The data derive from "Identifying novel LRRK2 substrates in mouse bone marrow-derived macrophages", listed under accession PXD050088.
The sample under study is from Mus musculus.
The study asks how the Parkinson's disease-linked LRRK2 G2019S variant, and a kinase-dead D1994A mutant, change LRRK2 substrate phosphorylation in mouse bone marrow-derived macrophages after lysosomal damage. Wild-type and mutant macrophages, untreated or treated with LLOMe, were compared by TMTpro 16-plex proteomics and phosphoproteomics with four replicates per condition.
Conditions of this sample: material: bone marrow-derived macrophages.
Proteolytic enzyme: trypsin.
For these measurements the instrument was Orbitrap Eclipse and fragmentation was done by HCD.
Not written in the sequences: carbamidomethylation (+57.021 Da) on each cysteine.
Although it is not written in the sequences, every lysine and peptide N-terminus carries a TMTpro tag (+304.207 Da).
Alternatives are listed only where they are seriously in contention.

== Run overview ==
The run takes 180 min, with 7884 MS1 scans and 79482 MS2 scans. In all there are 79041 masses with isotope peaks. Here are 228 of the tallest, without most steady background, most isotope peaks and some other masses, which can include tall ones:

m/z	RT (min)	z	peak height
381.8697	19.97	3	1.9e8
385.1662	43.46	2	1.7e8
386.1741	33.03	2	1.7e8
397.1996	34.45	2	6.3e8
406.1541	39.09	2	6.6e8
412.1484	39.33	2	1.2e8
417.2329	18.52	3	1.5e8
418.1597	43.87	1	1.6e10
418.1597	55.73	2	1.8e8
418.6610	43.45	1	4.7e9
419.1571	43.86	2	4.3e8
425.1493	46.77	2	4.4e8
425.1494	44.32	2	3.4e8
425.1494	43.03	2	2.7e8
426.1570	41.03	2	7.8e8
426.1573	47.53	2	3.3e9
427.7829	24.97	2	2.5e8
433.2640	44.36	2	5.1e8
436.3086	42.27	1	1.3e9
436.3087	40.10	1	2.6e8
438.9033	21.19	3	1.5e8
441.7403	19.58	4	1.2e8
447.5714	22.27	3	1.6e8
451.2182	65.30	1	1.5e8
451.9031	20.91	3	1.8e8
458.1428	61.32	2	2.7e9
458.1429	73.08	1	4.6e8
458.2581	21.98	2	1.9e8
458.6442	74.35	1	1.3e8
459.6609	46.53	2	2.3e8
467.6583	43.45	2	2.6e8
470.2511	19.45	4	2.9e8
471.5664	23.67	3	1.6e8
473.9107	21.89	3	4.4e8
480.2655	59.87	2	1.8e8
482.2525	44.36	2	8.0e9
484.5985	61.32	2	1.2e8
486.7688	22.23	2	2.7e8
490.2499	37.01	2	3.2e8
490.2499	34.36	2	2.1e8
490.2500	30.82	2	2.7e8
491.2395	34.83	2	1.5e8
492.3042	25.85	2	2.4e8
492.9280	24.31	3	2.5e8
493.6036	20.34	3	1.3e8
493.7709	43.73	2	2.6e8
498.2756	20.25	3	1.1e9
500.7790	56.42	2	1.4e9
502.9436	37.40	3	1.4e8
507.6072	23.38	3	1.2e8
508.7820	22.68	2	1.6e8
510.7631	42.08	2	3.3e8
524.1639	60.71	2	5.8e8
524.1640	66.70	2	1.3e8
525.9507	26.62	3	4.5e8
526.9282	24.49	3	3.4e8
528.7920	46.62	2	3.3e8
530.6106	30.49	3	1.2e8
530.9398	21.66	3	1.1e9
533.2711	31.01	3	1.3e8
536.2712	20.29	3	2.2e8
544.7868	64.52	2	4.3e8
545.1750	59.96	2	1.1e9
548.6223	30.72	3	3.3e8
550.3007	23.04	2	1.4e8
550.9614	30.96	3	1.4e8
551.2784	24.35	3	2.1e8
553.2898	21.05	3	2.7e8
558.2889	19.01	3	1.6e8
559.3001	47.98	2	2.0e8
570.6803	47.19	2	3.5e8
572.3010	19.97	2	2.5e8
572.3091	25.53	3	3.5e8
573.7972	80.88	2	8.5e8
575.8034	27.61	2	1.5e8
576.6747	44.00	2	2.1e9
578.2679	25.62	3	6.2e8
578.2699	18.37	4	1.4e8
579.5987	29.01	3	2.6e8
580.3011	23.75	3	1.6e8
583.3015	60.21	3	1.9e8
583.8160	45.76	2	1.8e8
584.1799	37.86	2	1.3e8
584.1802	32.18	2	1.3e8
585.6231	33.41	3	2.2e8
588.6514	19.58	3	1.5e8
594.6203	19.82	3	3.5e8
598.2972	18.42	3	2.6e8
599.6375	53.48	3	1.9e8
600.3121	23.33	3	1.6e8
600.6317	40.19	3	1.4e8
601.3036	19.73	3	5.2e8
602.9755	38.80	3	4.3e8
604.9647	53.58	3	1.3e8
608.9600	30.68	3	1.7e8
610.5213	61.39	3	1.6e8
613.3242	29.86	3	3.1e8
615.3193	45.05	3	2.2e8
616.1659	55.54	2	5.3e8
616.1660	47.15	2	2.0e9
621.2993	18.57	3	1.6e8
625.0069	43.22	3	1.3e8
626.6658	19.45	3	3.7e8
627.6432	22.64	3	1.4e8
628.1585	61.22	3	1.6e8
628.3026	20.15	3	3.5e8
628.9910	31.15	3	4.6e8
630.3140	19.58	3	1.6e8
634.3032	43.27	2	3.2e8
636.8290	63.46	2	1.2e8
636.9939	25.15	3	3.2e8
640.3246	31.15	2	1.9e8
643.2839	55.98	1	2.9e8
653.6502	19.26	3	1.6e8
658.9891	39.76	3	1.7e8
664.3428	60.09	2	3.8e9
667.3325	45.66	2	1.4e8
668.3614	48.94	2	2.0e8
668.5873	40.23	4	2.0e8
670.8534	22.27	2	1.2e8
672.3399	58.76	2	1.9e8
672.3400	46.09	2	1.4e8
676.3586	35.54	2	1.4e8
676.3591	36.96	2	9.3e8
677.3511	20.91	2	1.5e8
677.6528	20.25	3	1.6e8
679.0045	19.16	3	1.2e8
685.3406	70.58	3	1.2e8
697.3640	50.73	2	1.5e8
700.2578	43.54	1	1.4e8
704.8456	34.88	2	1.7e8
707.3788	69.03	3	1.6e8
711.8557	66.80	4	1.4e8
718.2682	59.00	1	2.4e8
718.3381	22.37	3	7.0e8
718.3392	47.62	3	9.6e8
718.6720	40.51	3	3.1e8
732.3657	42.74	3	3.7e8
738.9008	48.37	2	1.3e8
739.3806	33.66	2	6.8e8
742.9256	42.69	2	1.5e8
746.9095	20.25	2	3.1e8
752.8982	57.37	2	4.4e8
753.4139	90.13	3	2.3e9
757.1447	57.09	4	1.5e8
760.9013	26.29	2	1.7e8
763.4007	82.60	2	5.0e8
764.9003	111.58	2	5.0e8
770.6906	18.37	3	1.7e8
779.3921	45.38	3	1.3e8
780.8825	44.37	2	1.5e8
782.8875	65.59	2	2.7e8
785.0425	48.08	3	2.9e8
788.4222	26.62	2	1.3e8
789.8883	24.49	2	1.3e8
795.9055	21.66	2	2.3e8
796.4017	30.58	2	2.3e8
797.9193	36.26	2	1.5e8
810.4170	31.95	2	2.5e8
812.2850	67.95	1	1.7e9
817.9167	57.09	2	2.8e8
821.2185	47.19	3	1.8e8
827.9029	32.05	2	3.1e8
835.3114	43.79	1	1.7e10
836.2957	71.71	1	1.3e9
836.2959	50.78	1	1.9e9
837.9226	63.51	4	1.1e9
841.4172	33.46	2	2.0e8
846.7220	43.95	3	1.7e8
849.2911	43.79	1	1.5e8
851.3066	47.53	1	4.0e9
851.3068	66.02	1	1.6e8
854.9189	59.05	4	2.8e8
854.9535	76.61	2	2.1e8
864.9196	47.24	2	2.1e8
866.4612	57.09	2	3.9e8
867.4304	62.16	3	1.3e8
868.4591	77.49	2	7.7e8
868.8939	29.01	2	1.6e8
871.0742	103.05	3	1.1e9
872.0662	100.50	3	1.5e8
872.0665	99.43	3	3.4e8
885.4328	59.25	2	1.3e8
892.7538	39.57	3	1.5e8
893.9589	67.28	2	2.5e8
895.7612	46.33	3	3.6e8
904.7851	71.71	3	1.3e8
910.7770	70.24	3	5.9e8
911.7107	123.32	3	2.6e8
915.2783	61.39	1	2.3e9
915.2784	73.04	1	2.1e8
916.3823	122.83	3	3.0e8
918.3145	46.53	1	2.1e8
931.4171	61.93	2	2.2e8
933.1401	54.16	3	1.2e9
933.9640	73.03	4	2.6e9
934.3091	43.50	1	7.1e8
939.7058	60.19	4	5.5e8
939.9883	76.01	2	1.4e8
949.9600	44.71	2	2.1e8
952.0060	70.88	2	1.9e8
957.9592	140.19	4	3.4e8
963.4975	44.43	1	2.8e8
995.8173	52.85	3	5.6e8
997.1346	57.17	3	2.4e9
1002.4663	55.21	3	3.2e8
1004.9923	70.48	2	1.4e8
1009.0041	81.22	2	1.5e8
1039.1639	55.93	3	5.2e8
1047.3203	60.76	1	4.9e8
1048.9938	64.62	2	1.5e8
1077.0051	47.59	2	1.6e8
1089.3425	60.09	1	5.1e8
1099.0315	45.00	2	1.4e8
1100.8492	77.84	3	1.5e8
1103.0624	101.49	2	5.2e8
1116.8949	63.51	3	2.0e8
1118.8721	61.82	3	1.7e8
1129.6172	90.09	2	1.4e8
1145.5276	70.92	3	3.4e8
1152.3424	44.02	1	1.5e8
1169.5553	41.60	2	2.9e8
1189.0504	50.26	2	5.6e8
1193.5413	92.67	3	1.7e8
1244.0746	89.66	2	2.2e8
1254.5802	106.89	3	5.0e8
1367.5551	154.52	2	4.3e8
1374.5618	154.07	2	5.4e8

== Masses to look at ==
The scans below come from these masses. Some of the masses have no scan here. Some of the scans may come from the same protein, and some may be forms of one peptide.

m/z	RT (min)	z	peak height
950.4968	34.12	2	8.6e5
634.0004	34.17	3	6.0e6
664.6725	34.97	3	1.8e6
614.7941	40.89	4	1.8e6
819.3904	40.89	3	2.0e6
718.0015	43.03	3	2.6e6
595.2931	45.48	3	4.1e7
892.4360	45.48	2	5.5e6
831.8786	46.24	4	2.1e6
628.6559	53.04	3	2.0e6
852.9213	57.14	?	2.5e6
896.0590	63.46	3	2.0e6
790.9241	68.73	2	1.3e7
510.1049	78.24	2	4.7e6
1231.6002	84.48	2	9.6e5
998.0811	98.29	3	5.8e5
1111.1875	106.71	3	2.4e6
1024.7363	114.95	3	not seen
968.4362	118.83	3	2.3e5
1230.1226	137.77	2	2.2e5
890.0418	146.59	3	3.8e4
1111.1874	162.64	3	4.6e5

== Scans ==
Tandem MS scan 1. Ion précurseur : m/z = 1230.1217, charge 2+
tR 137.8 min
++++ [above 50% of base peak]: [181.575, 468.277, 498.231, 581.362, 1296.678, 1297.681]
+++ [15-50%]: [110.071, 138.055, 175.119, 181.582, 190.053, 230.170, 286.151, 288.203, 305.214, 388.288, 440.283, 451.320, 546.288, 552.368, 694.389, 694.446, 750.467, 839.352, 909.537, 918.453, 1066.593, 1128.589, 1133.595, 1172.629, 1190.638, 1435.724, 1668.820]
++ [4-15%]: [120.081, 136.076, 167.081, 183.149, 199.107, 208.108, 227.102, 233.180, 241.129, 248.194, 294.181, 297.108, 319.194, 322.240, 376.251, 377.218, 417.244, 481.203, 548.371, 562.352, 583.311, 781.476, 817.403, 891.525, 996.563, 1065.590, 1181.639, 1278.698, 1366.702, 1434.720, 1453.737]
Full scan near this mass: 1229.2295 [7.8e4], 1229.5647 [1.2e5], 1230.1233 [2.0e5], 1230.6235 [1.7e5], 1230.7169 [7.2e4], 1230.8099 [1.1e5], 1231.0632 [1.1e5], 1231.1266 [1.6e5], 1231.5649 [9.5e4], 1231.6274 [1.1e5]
Peak labels:
* 175.119 = y1
* 288.203 = y2
* 417.244 = y3
* 546.288 = y4
* 817.403 = y7
* 918.453 = y8
* 1128.589 = y10
* 1296.678 = y12
* 468.277 = b1
* 581.362 = b2
* 694.446 = b3
* 781.476 = b4
* 909.537 = b5
* 996.563 = b6
* 891.525 = b5-H2O
* 1065.590 = b7-H3PO4
* 440.283 = a1
* 583.311 = int PLTAAE
* 136.076 = imm Y
* 305.214 = intact tag
* 1066.593 = b7-H3PO4 isotope
* 1297.681 = y12 isotope
Candidate peptides:
1) YLLSQSS(ph)PAPLTAAEEELR (98%)

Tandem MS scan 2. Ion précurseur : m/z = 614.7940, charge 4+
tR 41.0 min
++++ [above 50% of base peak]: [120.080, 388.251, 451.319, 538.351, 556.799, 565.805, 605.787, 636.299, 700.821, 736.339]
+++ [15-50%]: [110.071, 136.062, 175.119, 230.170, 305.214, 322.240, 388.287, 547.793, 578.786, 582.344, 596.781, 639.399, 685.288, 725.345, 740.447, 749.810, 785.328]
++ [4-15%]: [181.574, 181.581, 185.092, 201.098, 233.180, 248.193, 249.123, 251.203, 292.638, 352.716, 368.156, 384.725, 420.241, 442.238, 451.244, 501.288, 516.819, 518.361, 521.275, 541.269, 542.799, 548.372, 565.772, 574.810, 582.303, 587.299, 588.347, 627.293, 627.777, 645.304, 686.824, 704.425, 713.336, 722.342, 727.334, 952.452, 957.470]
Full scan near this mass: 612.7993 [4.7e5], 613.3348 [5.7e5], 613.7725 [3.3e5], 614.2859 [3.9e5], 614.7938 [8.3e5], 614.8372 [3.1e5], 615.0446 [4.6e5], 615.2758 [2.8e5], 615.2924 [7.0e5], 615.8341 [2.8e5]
Peak labels:
* 451.319 = y1
* 538.351 = y2
* 639.399 = y3
* 740.447 = y4
* 627.777 = b8++
* 685.288 = b9++
* 749.810 = b10++
* 785.328 = b11++
* 384.725 = b4-H3PO4++
* 442.238 = b5-H3PO4++
* 521.275 = b7-H3PO4++
* 578.786 = b8-H3PO4++
* 636.299 = b9-H3PO4++
* 700.821 = b10-H3PO4++
* 736.339 = b11-H3PO4++
* 249.123 = int FT
* 110.071 = imm H
* 120.080 = imm F
* 305.214 = intact tag
Candidate peptides:
1) RTHS(ph)DASDDEAFTTSK (70%)
2) RT(ph)HSDASDDEAFTTSK (20%)
3) RTHSDAS(ph)DDEAFTTSK (5%)
Same sequence; the site is what is uncertain.

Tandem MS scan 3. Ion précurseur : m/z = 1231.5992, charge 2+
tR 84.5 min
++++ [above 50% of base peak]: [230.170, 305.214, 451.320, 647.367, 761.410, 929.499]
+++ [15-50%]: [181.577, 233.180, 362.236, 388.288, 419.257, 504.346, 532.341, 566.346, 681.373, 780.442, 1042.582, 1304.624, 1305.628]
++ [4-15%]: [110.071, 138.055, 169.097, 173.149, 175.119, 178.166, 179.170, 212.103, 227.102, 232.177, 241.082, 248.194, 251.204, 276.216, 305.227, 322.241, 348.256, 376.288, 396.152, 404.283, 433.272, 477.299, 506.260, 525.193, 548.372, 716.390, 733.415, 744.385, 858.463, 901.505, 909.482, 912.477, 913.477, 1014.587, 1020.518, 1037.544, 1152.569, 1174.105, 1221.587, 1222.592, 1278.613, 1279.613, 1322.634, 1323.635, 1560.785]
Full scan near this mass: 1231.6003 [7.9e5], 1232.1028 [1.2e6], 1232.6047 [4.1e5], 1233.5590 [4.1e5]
Peak labels:
* 451.320 = y1
* 566.346 = y2
* 681.373 = y3
* 780.442 = y4
* 909.482 = y5
* 1037.544 = y6
* 1152.569 = y7
* 362.236 = b1
* 419.257 = b2
* 532.341 = b3
* 647.367 = b4
* 761.410 = b5
* 858.463 = b6
* 929.499 = b7
* 1042.582 = b8
* 1020.518 = y6-NH3
* 1221.587 = y8-H3PO4
* 1322.634 = y9-H3PO4
* 744.385 = b5-NH3
* 912.477 = b7-NH3
* 504.346 = a3
* 733.415 = a5
* 901.505 = a7
* 1014.587 = a8
* 1222.592 = parent-H2O++
* 169.097 = int PA
* 212.103 = int NP
* 305.214 = intact tag
Candidate peptides:
1) GGIDNPAITS(ph)DQEVDDK (85%)
2) GGIDNPAIT(ph)SDQEVDDK (15%)
Same sequence; the site is what is uncertain.

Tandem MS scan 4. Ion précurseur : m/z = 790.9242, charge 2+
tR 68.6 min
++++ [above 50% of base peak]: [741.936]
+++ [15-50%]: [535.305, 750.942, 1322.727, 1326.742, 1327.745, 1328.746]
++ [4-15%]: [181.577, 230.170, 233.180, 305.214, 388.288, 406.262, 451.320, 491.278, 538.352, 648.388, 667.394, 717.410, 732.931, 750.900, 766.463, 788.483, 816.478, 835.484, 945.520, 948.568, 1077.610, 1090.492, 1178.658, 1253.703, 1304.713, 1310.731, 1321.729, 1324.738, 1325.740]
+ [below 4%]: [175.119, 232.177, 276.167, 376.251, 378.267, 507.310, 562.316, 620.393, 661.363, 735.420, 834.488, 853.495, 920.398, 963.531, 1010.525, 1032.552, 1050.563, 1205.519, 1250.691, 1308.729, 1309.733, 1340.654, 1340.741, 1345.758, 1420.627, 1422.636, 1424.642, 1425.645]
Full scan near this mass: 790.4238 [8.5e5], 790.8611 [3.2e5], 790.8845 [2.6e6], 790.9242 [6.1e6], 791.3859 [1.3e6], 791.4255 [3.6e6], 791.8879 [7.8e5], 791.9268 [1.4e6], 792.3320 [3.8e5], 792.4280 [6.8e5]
Peak labels:
* 451.320 = y1
* 538.352 = y2
* 667.394 = y3
* 766.463 = y4
* 406.262 = b1
* 535.305 = b2
* 648.388 = b3
* 835.484 = y5-H3PO4
* 948.568 = y6-H3PO4
* 1077.610 = y7-H3PO4
* 717.410 = b4-H3PO4
* 816.478 = b5-H3PO4
* 945.520 = b6-H3PO4
* 1032.552 = b7-H3PO4
* 378.267 = a1
* 507.310 = a2
* 620.393 = a3
* 741.936 = parent-H3PO4++
* 305.214 = intact tag
Candidate peptides:
1) TEIS(ph)VESK (99%)

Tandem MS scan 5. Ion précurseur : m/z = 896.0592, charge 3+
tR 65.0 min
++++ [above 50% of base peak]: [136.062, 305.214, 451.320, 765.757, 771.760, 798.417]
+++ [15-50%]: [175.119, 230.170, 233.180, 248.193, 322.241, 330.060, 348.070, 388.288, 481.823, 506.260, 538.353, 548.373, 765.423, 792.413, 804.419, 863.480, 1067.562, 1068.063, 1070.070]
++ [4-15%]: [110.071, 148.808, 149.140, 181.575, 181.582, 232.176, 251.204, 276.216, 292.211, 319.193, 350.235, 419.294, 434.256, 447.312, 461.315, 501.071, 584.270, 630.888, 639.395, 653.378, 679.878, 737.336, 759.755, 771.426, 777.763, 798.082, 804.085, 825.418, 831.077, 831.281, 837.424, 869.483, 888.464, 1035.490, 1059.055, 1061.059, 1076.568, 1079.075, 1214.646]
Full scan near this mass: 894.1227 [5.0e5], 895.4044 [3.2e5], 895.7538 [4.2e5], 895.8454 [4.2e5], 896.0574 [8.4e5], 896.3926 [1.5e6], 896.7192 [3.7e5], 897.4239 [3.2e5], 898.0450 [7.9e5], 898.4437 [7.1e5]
Peak labels: none made
Candidate peptides: unassigned

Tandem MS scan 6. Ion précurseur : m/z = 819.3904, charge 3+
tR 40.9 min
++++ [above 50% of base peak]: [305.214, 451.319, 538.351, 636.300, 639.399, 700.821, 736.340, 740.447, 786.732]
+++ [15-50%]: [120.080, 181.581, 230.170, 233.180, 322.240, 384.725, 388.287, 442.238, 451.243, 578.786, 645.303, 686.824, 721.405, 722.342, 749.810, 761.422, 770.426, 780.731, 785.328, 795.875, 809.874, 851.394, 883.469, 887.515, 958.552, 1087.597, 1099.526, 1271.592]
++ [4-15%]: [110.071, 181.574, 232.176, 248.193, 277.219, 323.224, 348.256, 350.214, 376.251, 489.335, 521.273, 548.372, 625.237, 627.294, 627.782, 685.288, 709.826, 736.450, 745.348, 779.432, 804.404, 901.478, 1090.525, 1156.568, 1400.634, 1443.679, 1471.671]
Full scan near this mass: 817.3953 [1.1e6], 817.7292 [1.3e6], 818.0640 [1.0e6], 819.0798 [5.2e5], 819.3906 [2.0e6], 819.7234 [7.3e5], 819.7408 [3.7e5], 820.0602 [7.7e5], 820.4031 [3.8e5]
Peak labels:
* 451.319 = y1
* 538.351 = y2
* 639.399 = y3
* 740.447 = y4
* 887.515 = y5
* 958.552 = y6
* 1087.597 = y7
* 795.875 = y12++
* 350.214 = b3++
* 685.288 = b9++
* 749.810 = b10++
* 785.328 = b11++
* 384.725 = b4-H3PO4++
* 883.469 = b5-H3PO4
* 442.238 = b5-H3PO4++
* 521.273 = b7-H3PO4++
* 1156.568 = b8-H3PO4
* 578.786 = b8-H3PO4++
* 1271.592 = b9-H3PO4
* 636.300 = b9-H3PO4++
* 1400.634 = b10-H3PO4
* 700.821 = b10-H3PO4++
* 1471.671 = b11-H3PO4
* 736.340 = b11-H3PO4++
* 809.874 = b12-H3PO4++
* 786.732 = parent-H3PO4+++
* 110.071 = imm H
* 120.080 = imm F
* 305.214 = intact tag
Candidate peptides:
1) RTHS(ph)DASDDEAFTTSK (70%)
2) RTHSDAS(ph)DDEAFTTSK (30%)
Same sequence; the site is what is uncertain.

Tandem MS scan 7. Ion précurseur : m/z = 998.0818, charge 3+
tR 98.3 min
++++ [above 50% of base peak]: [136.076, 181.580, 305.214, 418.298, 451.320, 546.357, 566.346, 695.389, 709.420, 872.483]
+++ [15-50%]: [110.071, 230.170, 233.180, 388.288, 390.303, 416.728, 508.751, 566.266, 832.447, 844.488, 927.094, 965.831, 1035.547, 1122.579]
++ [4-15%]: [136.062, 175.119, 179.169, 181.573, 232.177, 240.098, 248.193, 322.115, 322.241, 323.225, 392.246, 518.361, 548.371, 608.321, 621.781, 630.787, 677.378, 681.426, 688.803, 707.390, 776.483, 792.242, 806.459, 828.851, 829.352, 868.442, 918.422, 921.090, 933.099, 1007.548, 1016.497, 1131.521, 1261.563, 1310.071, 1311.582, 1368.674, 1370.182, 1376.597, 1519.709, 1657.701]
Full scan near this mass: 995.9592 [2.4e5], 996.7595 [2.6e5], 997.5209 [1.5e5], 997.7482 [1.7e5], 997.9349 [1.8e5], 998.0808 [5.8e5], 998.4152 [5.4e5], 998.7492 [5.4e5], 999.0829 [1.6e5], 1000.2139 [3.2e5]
Peak labels:
* 451.320 = y1
* 566.346 = y2
* 695.389 = y3
* 832.447 = y4
* 416.728 = y4++
* 418.298 = b1
* 546.357 = b2
* 709.420 = b3
* 872.483 = b4
* 1035.547 = b5
* 1122.579 = b6
* 677.378 = y3-H2O
* 1016.497 = y6-H3PO4
* 508.751 = y6-H3PO4++
* 1131.521 = y7-H3PO4
* 566.266 = y7-H3PO4++
* 630.787 = y8-H3PO4++
* 390.303 = a1
* 518.361 = a2
* 681.426 = a3
* 844.488 = a4
* 1007.548 = a5
* 110.071 = imm H
* 136.076 = imm Y
* 305.214 = intact tag
Candidate peptides:
1) LQYYYSTS(ph)EDEDS(ph)DHEDK (65%)
2) LQYYYST(ph)SEDEDS(ph)DHEDK (25%)
Same sequence; the site is what is uncertain.

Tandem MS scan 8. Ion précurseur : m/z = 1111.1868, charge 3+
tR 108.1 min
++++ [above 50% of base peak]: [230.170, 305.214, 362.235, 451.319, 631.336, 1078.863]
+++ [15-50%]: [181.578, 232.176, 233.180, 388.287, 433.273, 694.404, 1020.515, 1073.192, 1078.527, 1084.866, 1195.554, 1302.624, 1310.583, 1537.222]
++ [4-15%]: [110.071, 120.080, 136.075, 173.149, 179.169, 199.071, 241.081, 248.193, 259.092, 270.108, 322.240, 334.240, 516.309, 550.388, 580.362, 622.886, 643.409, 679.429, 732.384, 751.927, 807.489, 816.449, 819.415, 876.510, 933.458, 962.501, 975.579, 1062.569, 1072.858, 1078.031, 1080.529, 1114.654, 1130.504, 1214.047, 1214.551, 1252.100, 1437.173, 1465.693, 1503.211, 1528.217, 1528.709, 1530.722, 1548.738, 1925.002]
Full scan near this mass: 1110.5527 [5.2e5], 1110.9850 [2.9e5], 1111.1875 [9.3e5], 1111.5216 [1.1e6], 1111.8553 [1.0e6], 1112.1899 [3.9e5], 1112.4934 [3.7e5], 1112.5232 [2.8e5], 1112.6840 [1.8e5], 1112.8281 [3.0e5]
Peak labels:
* 451.319 = y1
* 580.362 = y2
* 694.404 = y3
* 807.489 = y4
* 362.235 = b1
* 516.309 = b3
* 631.336 = b4
* 732.384 = b5
* 819.415 = b6
* 933.458 = b7
* 1080.529 = b8
* 1195.554 = b9
* 1310.583 = b10
* 876.510 = y5-H3PO4
* 975.579 = y6-H3PO4
* 622.886 = y8-H3PO4++
* 751.927 = y10-H3PO4++
* 816.449 = y11-H3PO4++
* 962.501 = y13-H3PO4++
* 1214.047 = b19-H3PO4++
* 334.240 = a1
* 1078.527 = parent-H3PO4+++
* 270.108 = int PGD
* 120.080 = imm F
* 136.075 = imm Y
* 305.214 = intact tag
* 1214.551 = b19-H3PO4++ isotope
Candidate peptides:
1) GPGDTSNFDDYEEEEIRVS(ph)INEK (99%)

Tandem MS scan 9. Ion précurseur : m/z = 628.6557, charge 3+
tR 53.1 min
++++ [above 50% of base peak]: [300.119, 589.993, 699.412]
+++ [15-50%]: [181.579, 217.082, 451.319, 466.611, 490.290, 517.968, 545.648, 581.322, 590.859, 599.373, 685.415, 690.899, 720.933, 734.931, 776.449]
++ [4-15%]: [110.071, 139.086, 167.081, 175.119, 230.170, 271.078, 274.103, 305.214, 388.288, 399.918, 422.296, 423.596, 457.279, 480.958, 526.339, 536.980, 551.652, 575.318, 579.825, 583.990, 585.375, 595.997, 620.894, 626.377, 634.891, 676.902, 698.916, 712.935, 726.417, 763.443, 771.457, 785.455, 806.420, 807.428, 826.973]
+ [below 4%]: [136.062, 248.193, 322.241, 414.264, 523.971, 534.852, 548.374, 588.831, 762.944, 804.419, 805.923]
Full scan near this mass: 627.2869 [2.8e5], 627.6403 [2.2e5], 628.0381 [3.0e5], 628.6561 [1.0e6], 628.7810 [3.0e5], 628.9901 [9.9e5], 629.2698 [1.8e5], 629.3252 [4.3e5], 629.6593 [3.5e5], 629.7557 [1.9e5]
Peak labels:
* 422.296 = b4++
* 534.852 = b7++
* 599.373 = b8++
* 634.891 = b9++
* 699.412 = b10++
* 734.931 = b11++
* 785.455 = b12++
* 217.082 = y2-H3PO4
* 526.339 = b7-NH3++
* 590.859 = b8-NH3++
* 626.377 = b9-NH3++
* 690.899 = b10-NH3++
* 726.417 = b11-NH3++
* 776.449 = b12-H2O++
* 826.973 = b13-H3PO4++
* 595.997 = parent-H3PO4+++
* 305.214 = intact tag
Candidate peptides:
1) RLIRGPAEAEATT(ph)D (75%)
2) RLIRGPAEAEAT(ph)TD (25%)
Same sequence; the site is what is uncertain.

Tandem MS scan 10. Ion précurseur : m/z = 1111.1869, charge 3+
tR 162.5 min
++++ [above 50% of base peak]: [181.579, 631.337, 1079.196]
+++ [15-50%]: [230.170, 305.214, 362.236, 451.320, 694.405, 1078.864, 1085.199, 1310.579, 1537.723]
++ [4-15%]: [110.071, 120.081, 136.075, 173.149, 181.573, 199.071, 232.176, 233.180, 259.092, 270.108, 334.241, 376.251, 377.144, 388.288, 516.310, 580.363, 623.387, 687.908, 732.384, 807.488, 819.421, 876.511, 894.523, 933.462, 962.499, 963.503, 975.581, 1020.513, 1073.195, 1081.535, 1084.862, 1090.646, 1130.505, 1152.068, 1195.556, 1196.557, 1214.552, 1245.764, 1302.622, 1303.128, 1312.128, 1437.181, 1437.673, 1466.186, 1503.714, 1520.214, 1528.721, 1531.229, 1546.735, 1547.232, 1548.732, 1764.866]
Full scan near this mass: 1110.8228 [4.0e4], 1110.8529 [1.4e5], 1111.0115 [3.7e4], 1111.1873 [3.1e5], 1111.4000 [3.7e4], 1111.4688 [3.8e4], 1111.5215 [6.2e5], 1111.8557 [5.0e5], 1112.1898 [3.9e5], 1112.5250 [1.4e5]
Same precursor as scan 8, but 54 min later. Recurring here: that scan's b6, b7, b9, b10, y1, y2, y3 and y4.
Peak labels:
* 451.320 = y1
* 580.363 = y2
* 694.405 = y3
* 807.488 = y4
* 362.236 = b1
* 516.310 = b3
* 631.337 = b4
* 732.384 = b5
* 819.421 = b6
* 933.462 = b7
* 1195.556 = b9
* 1310.579 = b10
* 876.511 = y5-H3PO4
* 975.581 = y6-H3PO4
* 962.499 = y13-H3PO4++
* 334.241 = a1
* 270.108 = int PGD
* 377.144 = int NFD
* 120.081 = imm F
* 136.075 = imm Y
* 305.214 = intact tag
* 1196.557 = b9 isotope
Candidate peptides:
1) GPGDTSNFDDYEEEEIRVS(ph)INEK (85%)
2) GPGDTSNFDDY(ph)EEEEIRVSINEK (15%)
Same sequence; the site is what is uncertain.

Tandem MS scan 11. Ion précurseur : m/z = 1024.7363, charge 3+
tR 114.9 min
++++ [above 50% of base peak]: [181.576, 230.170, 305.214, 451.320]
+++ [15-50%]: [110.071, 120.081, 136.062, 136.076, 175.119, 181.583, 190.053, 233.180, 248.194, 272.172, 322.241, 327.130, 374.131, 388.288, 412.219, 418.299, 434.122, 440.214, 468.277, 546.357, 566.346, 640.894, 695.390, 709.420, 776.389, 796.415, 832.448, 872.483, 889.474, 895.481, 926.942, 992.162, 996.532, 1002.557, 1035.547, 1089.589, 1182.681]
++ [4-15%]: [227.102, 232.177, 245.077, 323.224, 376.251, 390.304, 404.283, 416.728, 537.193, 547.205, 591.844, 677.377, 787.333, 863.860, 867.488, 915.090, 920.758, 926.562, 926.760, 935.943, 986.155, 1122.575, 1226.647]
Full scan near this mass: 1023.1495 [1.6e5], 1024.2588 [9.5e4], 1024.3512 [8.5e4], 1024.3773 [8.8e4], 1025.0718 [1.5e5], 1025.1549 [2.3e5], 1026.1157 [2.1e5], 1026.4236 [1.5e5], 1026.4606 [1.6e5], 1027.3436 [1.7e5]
Peak labels:
* 451.320 = y1
* 566.346 = y2
* 695.390 = y3
* 832.448 = y4
* 416.728 = y4++
* 418.299 = b1
* 546.357 = b2
* 709.420 = b3
* 872.483 = b4
* 1035.547 = b5
* 1122.575 = b6
* 677.377 = y3-H2O
* 390.304 = a1
* 110.071 = imm H
* 136.076 = imm Y
* 305.214 = intact tag
Candidate peptides:
1) LQYYYST(ph)S(ph)EDEDS(ph)DHEDK (60%)
2) LQYYYS(ph)T(ph)S(ph)EDEDSDHEDK (10%)
3) LQYYYS(ph)TS(ph)EDEDS(ph)DHEDK (5%)
Same sequence; the site is what is uncertain.

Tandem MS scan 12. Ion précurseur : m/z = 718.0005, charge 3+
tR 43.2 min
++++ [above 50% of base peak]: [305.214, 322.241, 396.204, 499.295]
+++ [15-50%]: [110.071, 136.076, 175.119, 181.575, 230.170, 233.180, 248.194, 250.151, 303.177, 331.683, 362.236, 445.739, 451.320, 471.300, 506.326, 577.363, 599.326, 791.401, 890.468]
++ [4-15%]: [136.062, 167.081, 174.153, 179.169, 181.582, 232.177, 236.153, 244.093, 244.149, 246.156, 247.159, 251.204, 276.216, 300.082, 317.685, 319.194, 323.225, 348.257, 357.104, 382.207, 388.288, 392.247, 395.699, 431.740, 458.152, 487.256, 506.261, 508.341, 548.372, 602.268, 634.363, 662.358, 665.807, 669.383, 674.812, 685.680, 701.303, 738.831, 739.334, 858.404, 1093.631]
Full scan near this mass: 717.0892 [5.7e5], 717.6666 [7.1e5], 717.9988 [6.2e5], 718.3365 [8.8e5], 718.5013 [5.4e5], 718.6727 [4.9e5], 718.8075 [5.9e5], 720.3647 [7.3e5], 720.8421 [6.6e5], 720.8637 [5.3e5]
Peak labels: none made
Candidate peptides: none found

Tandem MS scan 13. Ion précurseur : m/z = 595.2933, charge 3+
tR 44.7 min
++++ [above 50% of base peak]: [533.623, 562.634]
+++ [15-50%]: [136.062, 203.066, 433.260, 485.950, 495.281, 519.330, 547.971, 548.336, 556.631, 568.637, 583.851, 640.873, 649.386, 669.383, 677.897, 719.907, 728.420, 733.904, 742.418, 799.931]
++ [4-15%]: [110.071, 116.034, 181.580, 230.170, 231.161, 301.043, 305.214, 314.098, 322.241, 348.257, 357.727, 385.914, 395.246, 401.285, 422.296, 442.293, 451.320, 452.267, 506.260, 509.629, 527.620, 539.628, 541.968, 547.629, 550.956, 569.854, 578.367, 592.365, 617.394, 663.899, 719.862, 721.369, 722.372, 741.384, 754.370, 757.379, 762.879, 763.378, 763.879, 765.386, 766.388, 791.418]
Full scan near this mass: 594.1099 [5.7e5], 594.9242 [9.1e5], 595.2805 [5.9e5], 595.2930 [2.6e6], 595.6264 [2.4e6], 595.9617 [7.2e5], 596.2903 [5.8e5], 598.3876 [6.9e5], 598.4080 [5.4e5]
Peak labels:
* 301.043 = y2
* 231.161 = b1++
* 422.296 = b4++
* 592.365 = b8++
* 649.386 = b9++
* 677.897 = b10++
* 742.418 = b11++
* 799.931 = b12++
* 203.066 = y2-H3PO4
* 442.293 = b5-NH3++
* 519.330 = b7-NH3++
* 583.851 = b8-NH3++
* 640.873 = b9-NH3++
* 669.383 = b10-NH3++
* 733.904 = b11-NH3++
* 791.418 = b12-NH3++
* 562.634 = parent-H3PO4+++
* 305.214 = intact tag
Candidate peptides:
1) RLIRGPGENGEDS(ph) (99%)

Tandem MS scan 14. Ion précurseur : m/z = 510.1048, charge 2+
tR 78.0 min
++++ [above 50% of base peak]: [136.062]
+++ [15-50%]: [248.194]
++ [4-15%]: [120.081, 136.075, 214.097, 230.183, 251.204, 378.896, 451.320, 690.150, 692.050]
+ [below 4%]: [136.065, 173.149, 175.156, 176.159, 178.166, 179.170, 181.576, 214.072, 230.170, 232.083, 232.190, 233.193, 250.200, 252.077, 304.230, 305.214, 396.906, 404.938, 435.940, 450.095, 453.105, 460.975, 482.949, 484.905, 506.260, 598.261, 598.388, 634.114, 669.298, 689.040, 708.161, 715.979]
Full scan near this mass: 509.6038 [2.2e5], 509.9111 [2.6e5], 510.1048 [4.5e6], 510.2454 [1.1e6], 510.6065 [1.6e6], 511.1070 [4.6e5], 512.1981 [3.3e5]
Peak labels: none made
Candidate peptides: unassigned

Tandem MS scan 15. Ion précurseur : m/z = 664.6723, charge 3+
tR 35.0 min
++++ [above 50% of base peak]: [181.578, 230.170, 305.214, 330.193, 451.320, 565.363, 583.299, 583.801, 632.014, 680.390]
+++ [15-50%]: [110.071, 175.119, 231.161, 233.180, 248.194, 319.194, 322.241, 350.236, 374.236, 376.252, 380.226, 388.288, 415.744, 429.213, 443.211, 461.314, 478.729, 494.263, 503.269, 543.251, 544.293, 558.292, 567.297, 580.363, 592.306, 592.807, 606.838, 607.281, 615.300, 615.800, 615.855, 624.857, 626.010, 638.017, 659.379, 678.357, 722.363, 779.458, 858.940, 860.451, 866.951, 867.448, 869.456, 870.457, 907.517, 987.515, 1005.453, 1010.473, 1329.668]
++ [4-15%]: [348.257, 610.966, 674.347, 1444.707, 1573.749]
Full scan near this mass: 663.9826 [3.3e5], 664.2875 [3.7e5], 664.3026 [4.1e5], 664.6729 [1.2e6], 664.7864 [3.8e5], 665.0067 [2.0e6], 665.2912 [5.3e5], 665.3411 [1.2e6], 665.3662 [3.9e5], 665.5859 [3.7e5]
Peak labels:
* 451.320 = y1
* 565.363 = y2
* 680.390 = y3
* 779.458 = y4
* 907.517 = y5
* 461.314 = b1
* 231.161 = b1++
* 443.211 = b5++
* 478.729 = b6++
* 543.251 = b7++
* 607.281 = b8++
* 659.379 = b3-H3PO4
* 330.193 = b3-H3PO4++
* 987.515 = b7-H3PO4
* 494.263 = b7-H3PO4++
* 558.292 = b8-H3PO4++
* 1329.668 = b10-H3PO4
* 722.363 = b11-H3PO4++
* 632.014 = parent-H3PO4+++
* 305.214 = intact tag
Candidate peptides:
1) RES(ph)GAAEQVDNK (99%)

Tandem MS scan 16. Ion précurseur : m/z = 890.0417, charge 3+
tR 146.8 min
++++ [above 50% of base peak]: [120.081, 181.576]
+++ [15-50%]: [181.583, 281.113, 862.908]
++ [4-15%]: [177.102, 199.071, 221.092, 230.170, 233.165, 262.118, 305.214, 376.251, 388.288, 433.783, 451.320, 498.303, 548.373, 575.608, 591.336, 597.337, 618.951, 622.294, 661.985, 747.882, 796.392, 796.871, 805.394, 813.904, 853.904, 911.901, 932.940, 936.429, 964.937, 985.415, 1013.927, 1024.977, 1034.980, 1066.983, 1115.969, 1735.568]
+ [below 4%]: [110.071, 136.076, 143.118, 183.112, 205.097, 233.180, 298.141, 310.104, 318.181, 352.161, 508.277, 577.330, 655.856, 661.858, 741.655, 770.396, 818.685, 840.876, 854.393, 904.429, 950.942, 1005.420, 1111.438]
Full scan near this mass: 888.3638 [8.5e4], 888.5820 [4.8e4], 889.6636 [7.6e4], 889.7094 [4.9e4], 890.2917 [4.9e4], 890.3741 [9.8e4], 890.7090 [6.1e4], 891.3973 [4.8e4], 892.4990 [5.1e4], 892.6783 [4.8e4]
Peak labels: none made
Candidate peptides: unknown

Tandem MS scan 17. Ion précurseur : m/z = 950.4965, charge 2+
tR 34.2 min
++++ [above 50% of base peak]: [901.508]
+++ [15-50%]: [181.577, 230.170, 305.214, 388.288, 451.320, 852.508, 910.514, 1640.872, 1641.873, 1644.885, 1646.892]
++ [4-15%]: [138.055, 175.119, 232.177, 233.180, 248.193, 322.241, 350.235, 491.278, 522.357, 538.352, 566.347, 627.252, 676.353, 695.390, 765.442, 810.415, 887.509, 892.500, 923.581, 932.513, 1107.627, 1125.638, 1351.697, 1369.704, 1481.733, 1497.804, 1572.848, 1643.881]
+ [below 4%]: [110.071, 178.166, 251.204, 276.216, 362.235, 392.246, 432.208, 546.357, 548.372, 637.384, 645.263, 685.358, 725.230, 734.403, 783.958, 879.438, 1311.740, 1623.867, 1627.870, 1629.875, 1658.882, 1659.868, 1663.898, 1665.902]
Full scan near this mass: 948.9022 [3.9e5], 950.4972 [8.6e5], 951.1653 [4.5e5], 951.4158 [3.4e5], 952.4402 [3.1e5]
Peak labels:
* 451.320 = y1
* 566.347 = y2
* 695.390 = y3
* 810.415 = y4
* 362.235 = b1
* 491.278 = b2
* 923.581 = b3
* 879.438 = y5-H3PO4
* 1311.740 = y6-H3PO4
* 1107.627 = b5-H3PO4
* 1351.697 = b7-H3PO4
* 676.353 = b7-H3PO4++
* 901.508 = parent-H3PO4++
* 305.214 = intact tag
Candidate peptides:
1) GEKS(ph)DEDK (98%)

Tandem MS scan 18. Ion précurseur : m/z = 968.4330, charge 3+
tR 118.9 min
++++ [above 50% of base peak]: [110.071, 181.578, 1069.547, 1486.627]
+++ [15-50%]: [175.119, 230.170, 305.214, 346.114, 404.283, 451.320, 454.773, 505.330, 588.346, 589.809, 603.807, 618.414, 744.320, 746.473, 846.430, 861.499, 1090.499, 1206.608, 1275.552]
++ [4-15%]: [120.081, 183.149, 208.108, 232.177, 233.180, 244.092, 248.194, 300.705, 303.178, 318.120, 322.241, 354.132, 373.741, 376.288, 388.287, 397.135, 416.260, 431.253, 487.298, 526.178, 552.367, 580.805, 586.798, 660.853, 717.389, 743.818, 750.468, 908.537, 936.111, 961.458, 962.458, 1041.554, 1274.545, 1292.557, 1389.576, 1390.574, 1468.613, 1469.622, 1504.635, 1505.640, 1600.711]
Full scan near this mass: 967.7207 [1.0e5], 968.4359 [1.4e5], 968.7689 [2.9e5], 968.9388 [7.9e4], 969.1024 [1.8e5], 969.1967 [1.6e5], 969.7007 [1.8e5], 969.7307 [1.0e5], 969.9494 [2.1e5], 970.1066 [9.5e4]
Peak labels:
* 175.119 = y1
* 303.178 = y2
* 487.298 = y4
* 717.389 = y6
* 846.430 = y7
* 961.458 = y8
* 1292.557 = b18-NH3++
* 305.214 = intact tag
Candidate peptides:
1) ECLY(ph)DRIAQET(ph)VDETEIAQR (60%)

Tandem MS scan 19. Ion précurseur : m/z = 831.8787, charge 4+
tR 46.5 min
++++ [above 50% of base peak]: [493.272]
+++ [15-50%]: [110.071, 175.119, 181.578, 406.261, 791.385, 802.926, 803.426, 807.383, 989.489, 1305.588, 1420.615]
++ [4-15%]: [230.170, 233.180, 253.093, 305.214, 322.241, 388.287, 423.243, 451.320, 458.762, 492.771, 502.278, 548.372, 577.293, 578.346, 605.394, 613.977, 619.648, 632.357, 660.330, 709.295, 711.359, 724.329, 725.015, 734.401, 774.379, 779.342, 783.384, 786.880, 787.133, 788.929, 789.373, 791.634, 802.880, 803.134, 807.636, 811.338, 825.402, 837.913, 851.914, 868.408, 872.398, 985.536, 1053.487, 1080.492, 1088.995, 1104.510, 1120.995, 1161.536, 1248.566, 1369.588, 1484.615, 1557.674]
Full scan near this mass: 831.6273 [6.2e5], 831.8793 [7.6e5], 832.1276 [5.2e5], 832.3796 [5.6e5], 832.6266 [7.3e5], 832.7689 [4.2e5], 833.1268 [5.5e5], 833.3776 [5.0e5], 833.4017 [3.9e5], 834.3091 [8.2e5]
Peak labels:
* 175.119 = y1
* 577.293 = y5
* 724.329 = y6
* 1053.487 = y9
* 1369.588 = y13
* 1484.615 = y14
* 811.338 = y15++
* 1120.995 = y22++
* 406.261 = b1
* 632.357 = b3
* 423.243 = b5++
* 458.762 = b6++
* 711.359 = b11++
* 783.384 = b13++
* 851.914 = b14++
* 660.330 = y6-CH4SO
* 789.373 = y7-CH4SO
* 989.489 = y9-CH4SO
* 1104.510 = y10-CH4SO
* 1161.536 = y11-CH4SO
* 1248.566 = y12-CH4SO
* 1305.588 = y13-CH4SO
* 1420.615 = y14-CH4SO
* 1557.674 = y15-CH4SO
* 779.342 = y15-CH4SO++
* 1088.995 = y22-CH4SO++
* 985.536 = b7-H3PO4
* 493.272 = b7-H3PO4++
* 734.401 = b13-H3PO4++
* 774.379 = b13-H2O++
* 802.926 = b14-H3PO4++
* 253.093 = int HD
* 110.071 = imm H
* 305.214 = intact tag
* 803.426 = b14-H3PO4++ isotope
Candidate peptides:
1) TPEGRAS(ph)PALGSGHHDGSGDSLEM(ox)SSLDR with an M+1 precursor (99%)

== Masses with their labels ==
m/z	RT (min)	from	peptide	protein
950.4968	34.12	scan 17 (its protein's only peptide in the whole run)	GEKS(ph)DEDK	Tomm70 (rests on one peptide)
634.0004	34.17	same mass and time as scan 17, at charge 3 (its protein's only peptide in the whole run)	GEKS(ph)DEDK	Tomm70 (rests on one peptide)
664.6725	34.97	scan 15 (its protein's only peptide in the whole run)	RES(ph)GAAEQVDNK	Ankfy1 (rests on one peptide)
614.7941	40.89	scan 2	RTHS(ph)DASDDEAFTTSK (site uncertain)	Arhgap5
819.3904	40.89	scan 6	RTHS(ph)DASDDEAFTTSK (site uncertain)	Arhgap5
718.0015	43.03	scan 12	unassigned	-
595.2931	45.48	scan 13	RLIRGPGENGEDS(ph)	Twf2
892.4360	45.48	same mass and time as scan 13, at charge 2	RLIRGPGENGEDS(ph)	Twf2
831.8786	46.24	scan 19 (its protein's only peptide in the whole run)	TPEGRAS(ph)PALGSGHHDGSGDSLEM(ox)SSLDR with an M+1 precursor	Tomm70 (rests on one peptide)
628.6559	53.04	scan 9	RLIRGPAEAEATT(ph)D (site uncertain)	Twf1
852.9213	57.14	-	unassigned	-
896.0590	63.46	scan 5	unassigned	-
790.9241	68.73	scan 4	TEIS(ph)VESK	Twf2
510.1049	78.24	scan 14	unassigned	-
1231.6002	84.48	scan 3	GGIDNPAITS(ph)DQEVDDK (site uncertain)	Arhgap5
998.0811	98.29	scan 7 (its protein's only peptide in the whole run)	LQYYYSTS(ph)EDEDS(ph)DHEDK (site uncertain)	Pdcl (rests on one peptide)
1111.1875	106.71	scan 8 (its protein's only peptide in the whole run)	GPGDTSNFDDYEEEEIRVS(ph)INEK	Prkaca (rests on one peptide)
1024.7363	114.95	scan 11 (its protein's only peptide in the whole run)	LQYYYST(ph)S(ph)EDEDS(ph)DHEDK (uncertain)	Pdcl, if the peptide is right (rests on one peptide)
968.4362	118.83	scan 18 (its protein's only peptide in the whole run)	ECLY(ph)DRIAQET(ph)VDETEIAQR (uncertain)	Bend5, if the peptide is right (rests on one peptide)
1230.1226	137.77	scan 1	YLLSQSS(ph)PAPLTAAEEELR	Twf1
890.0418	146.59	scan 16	unassigned	-
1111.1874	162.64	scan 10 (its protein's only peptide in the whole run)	GPGDTSNFDDYEEEEIRVS(ph)INEK (site uncertain)	Prkaca (rests on one peptide)

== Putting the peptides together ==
- Scans 1 and 9: 2 peptides of Twinfilin-1 (Twf1, Q91YR1). These scans cover residues 137-155 and 337-350 of its 350 residues.
- Scans 2, 3 and 6: 2 peptides of Rho GTPase-activating protein 5 (Arhgap5, P97393). These scans cover residues 1171-1186 and 1210-1226 of its 1503 residues.
- Scans 4 and 13: 2 peptides of Twinfilin-2 (Twf2, Q9Z0P5). These scans cover residues 164-171 and 337-349 of its 349 residues.
- Scans 17 and 19: 2 peptides of Mitochondrial import receptor subunit TOM70 (Tomm70, Q9CZW5). These scans cover residues 88-116 and 279-286 of its 611 residues.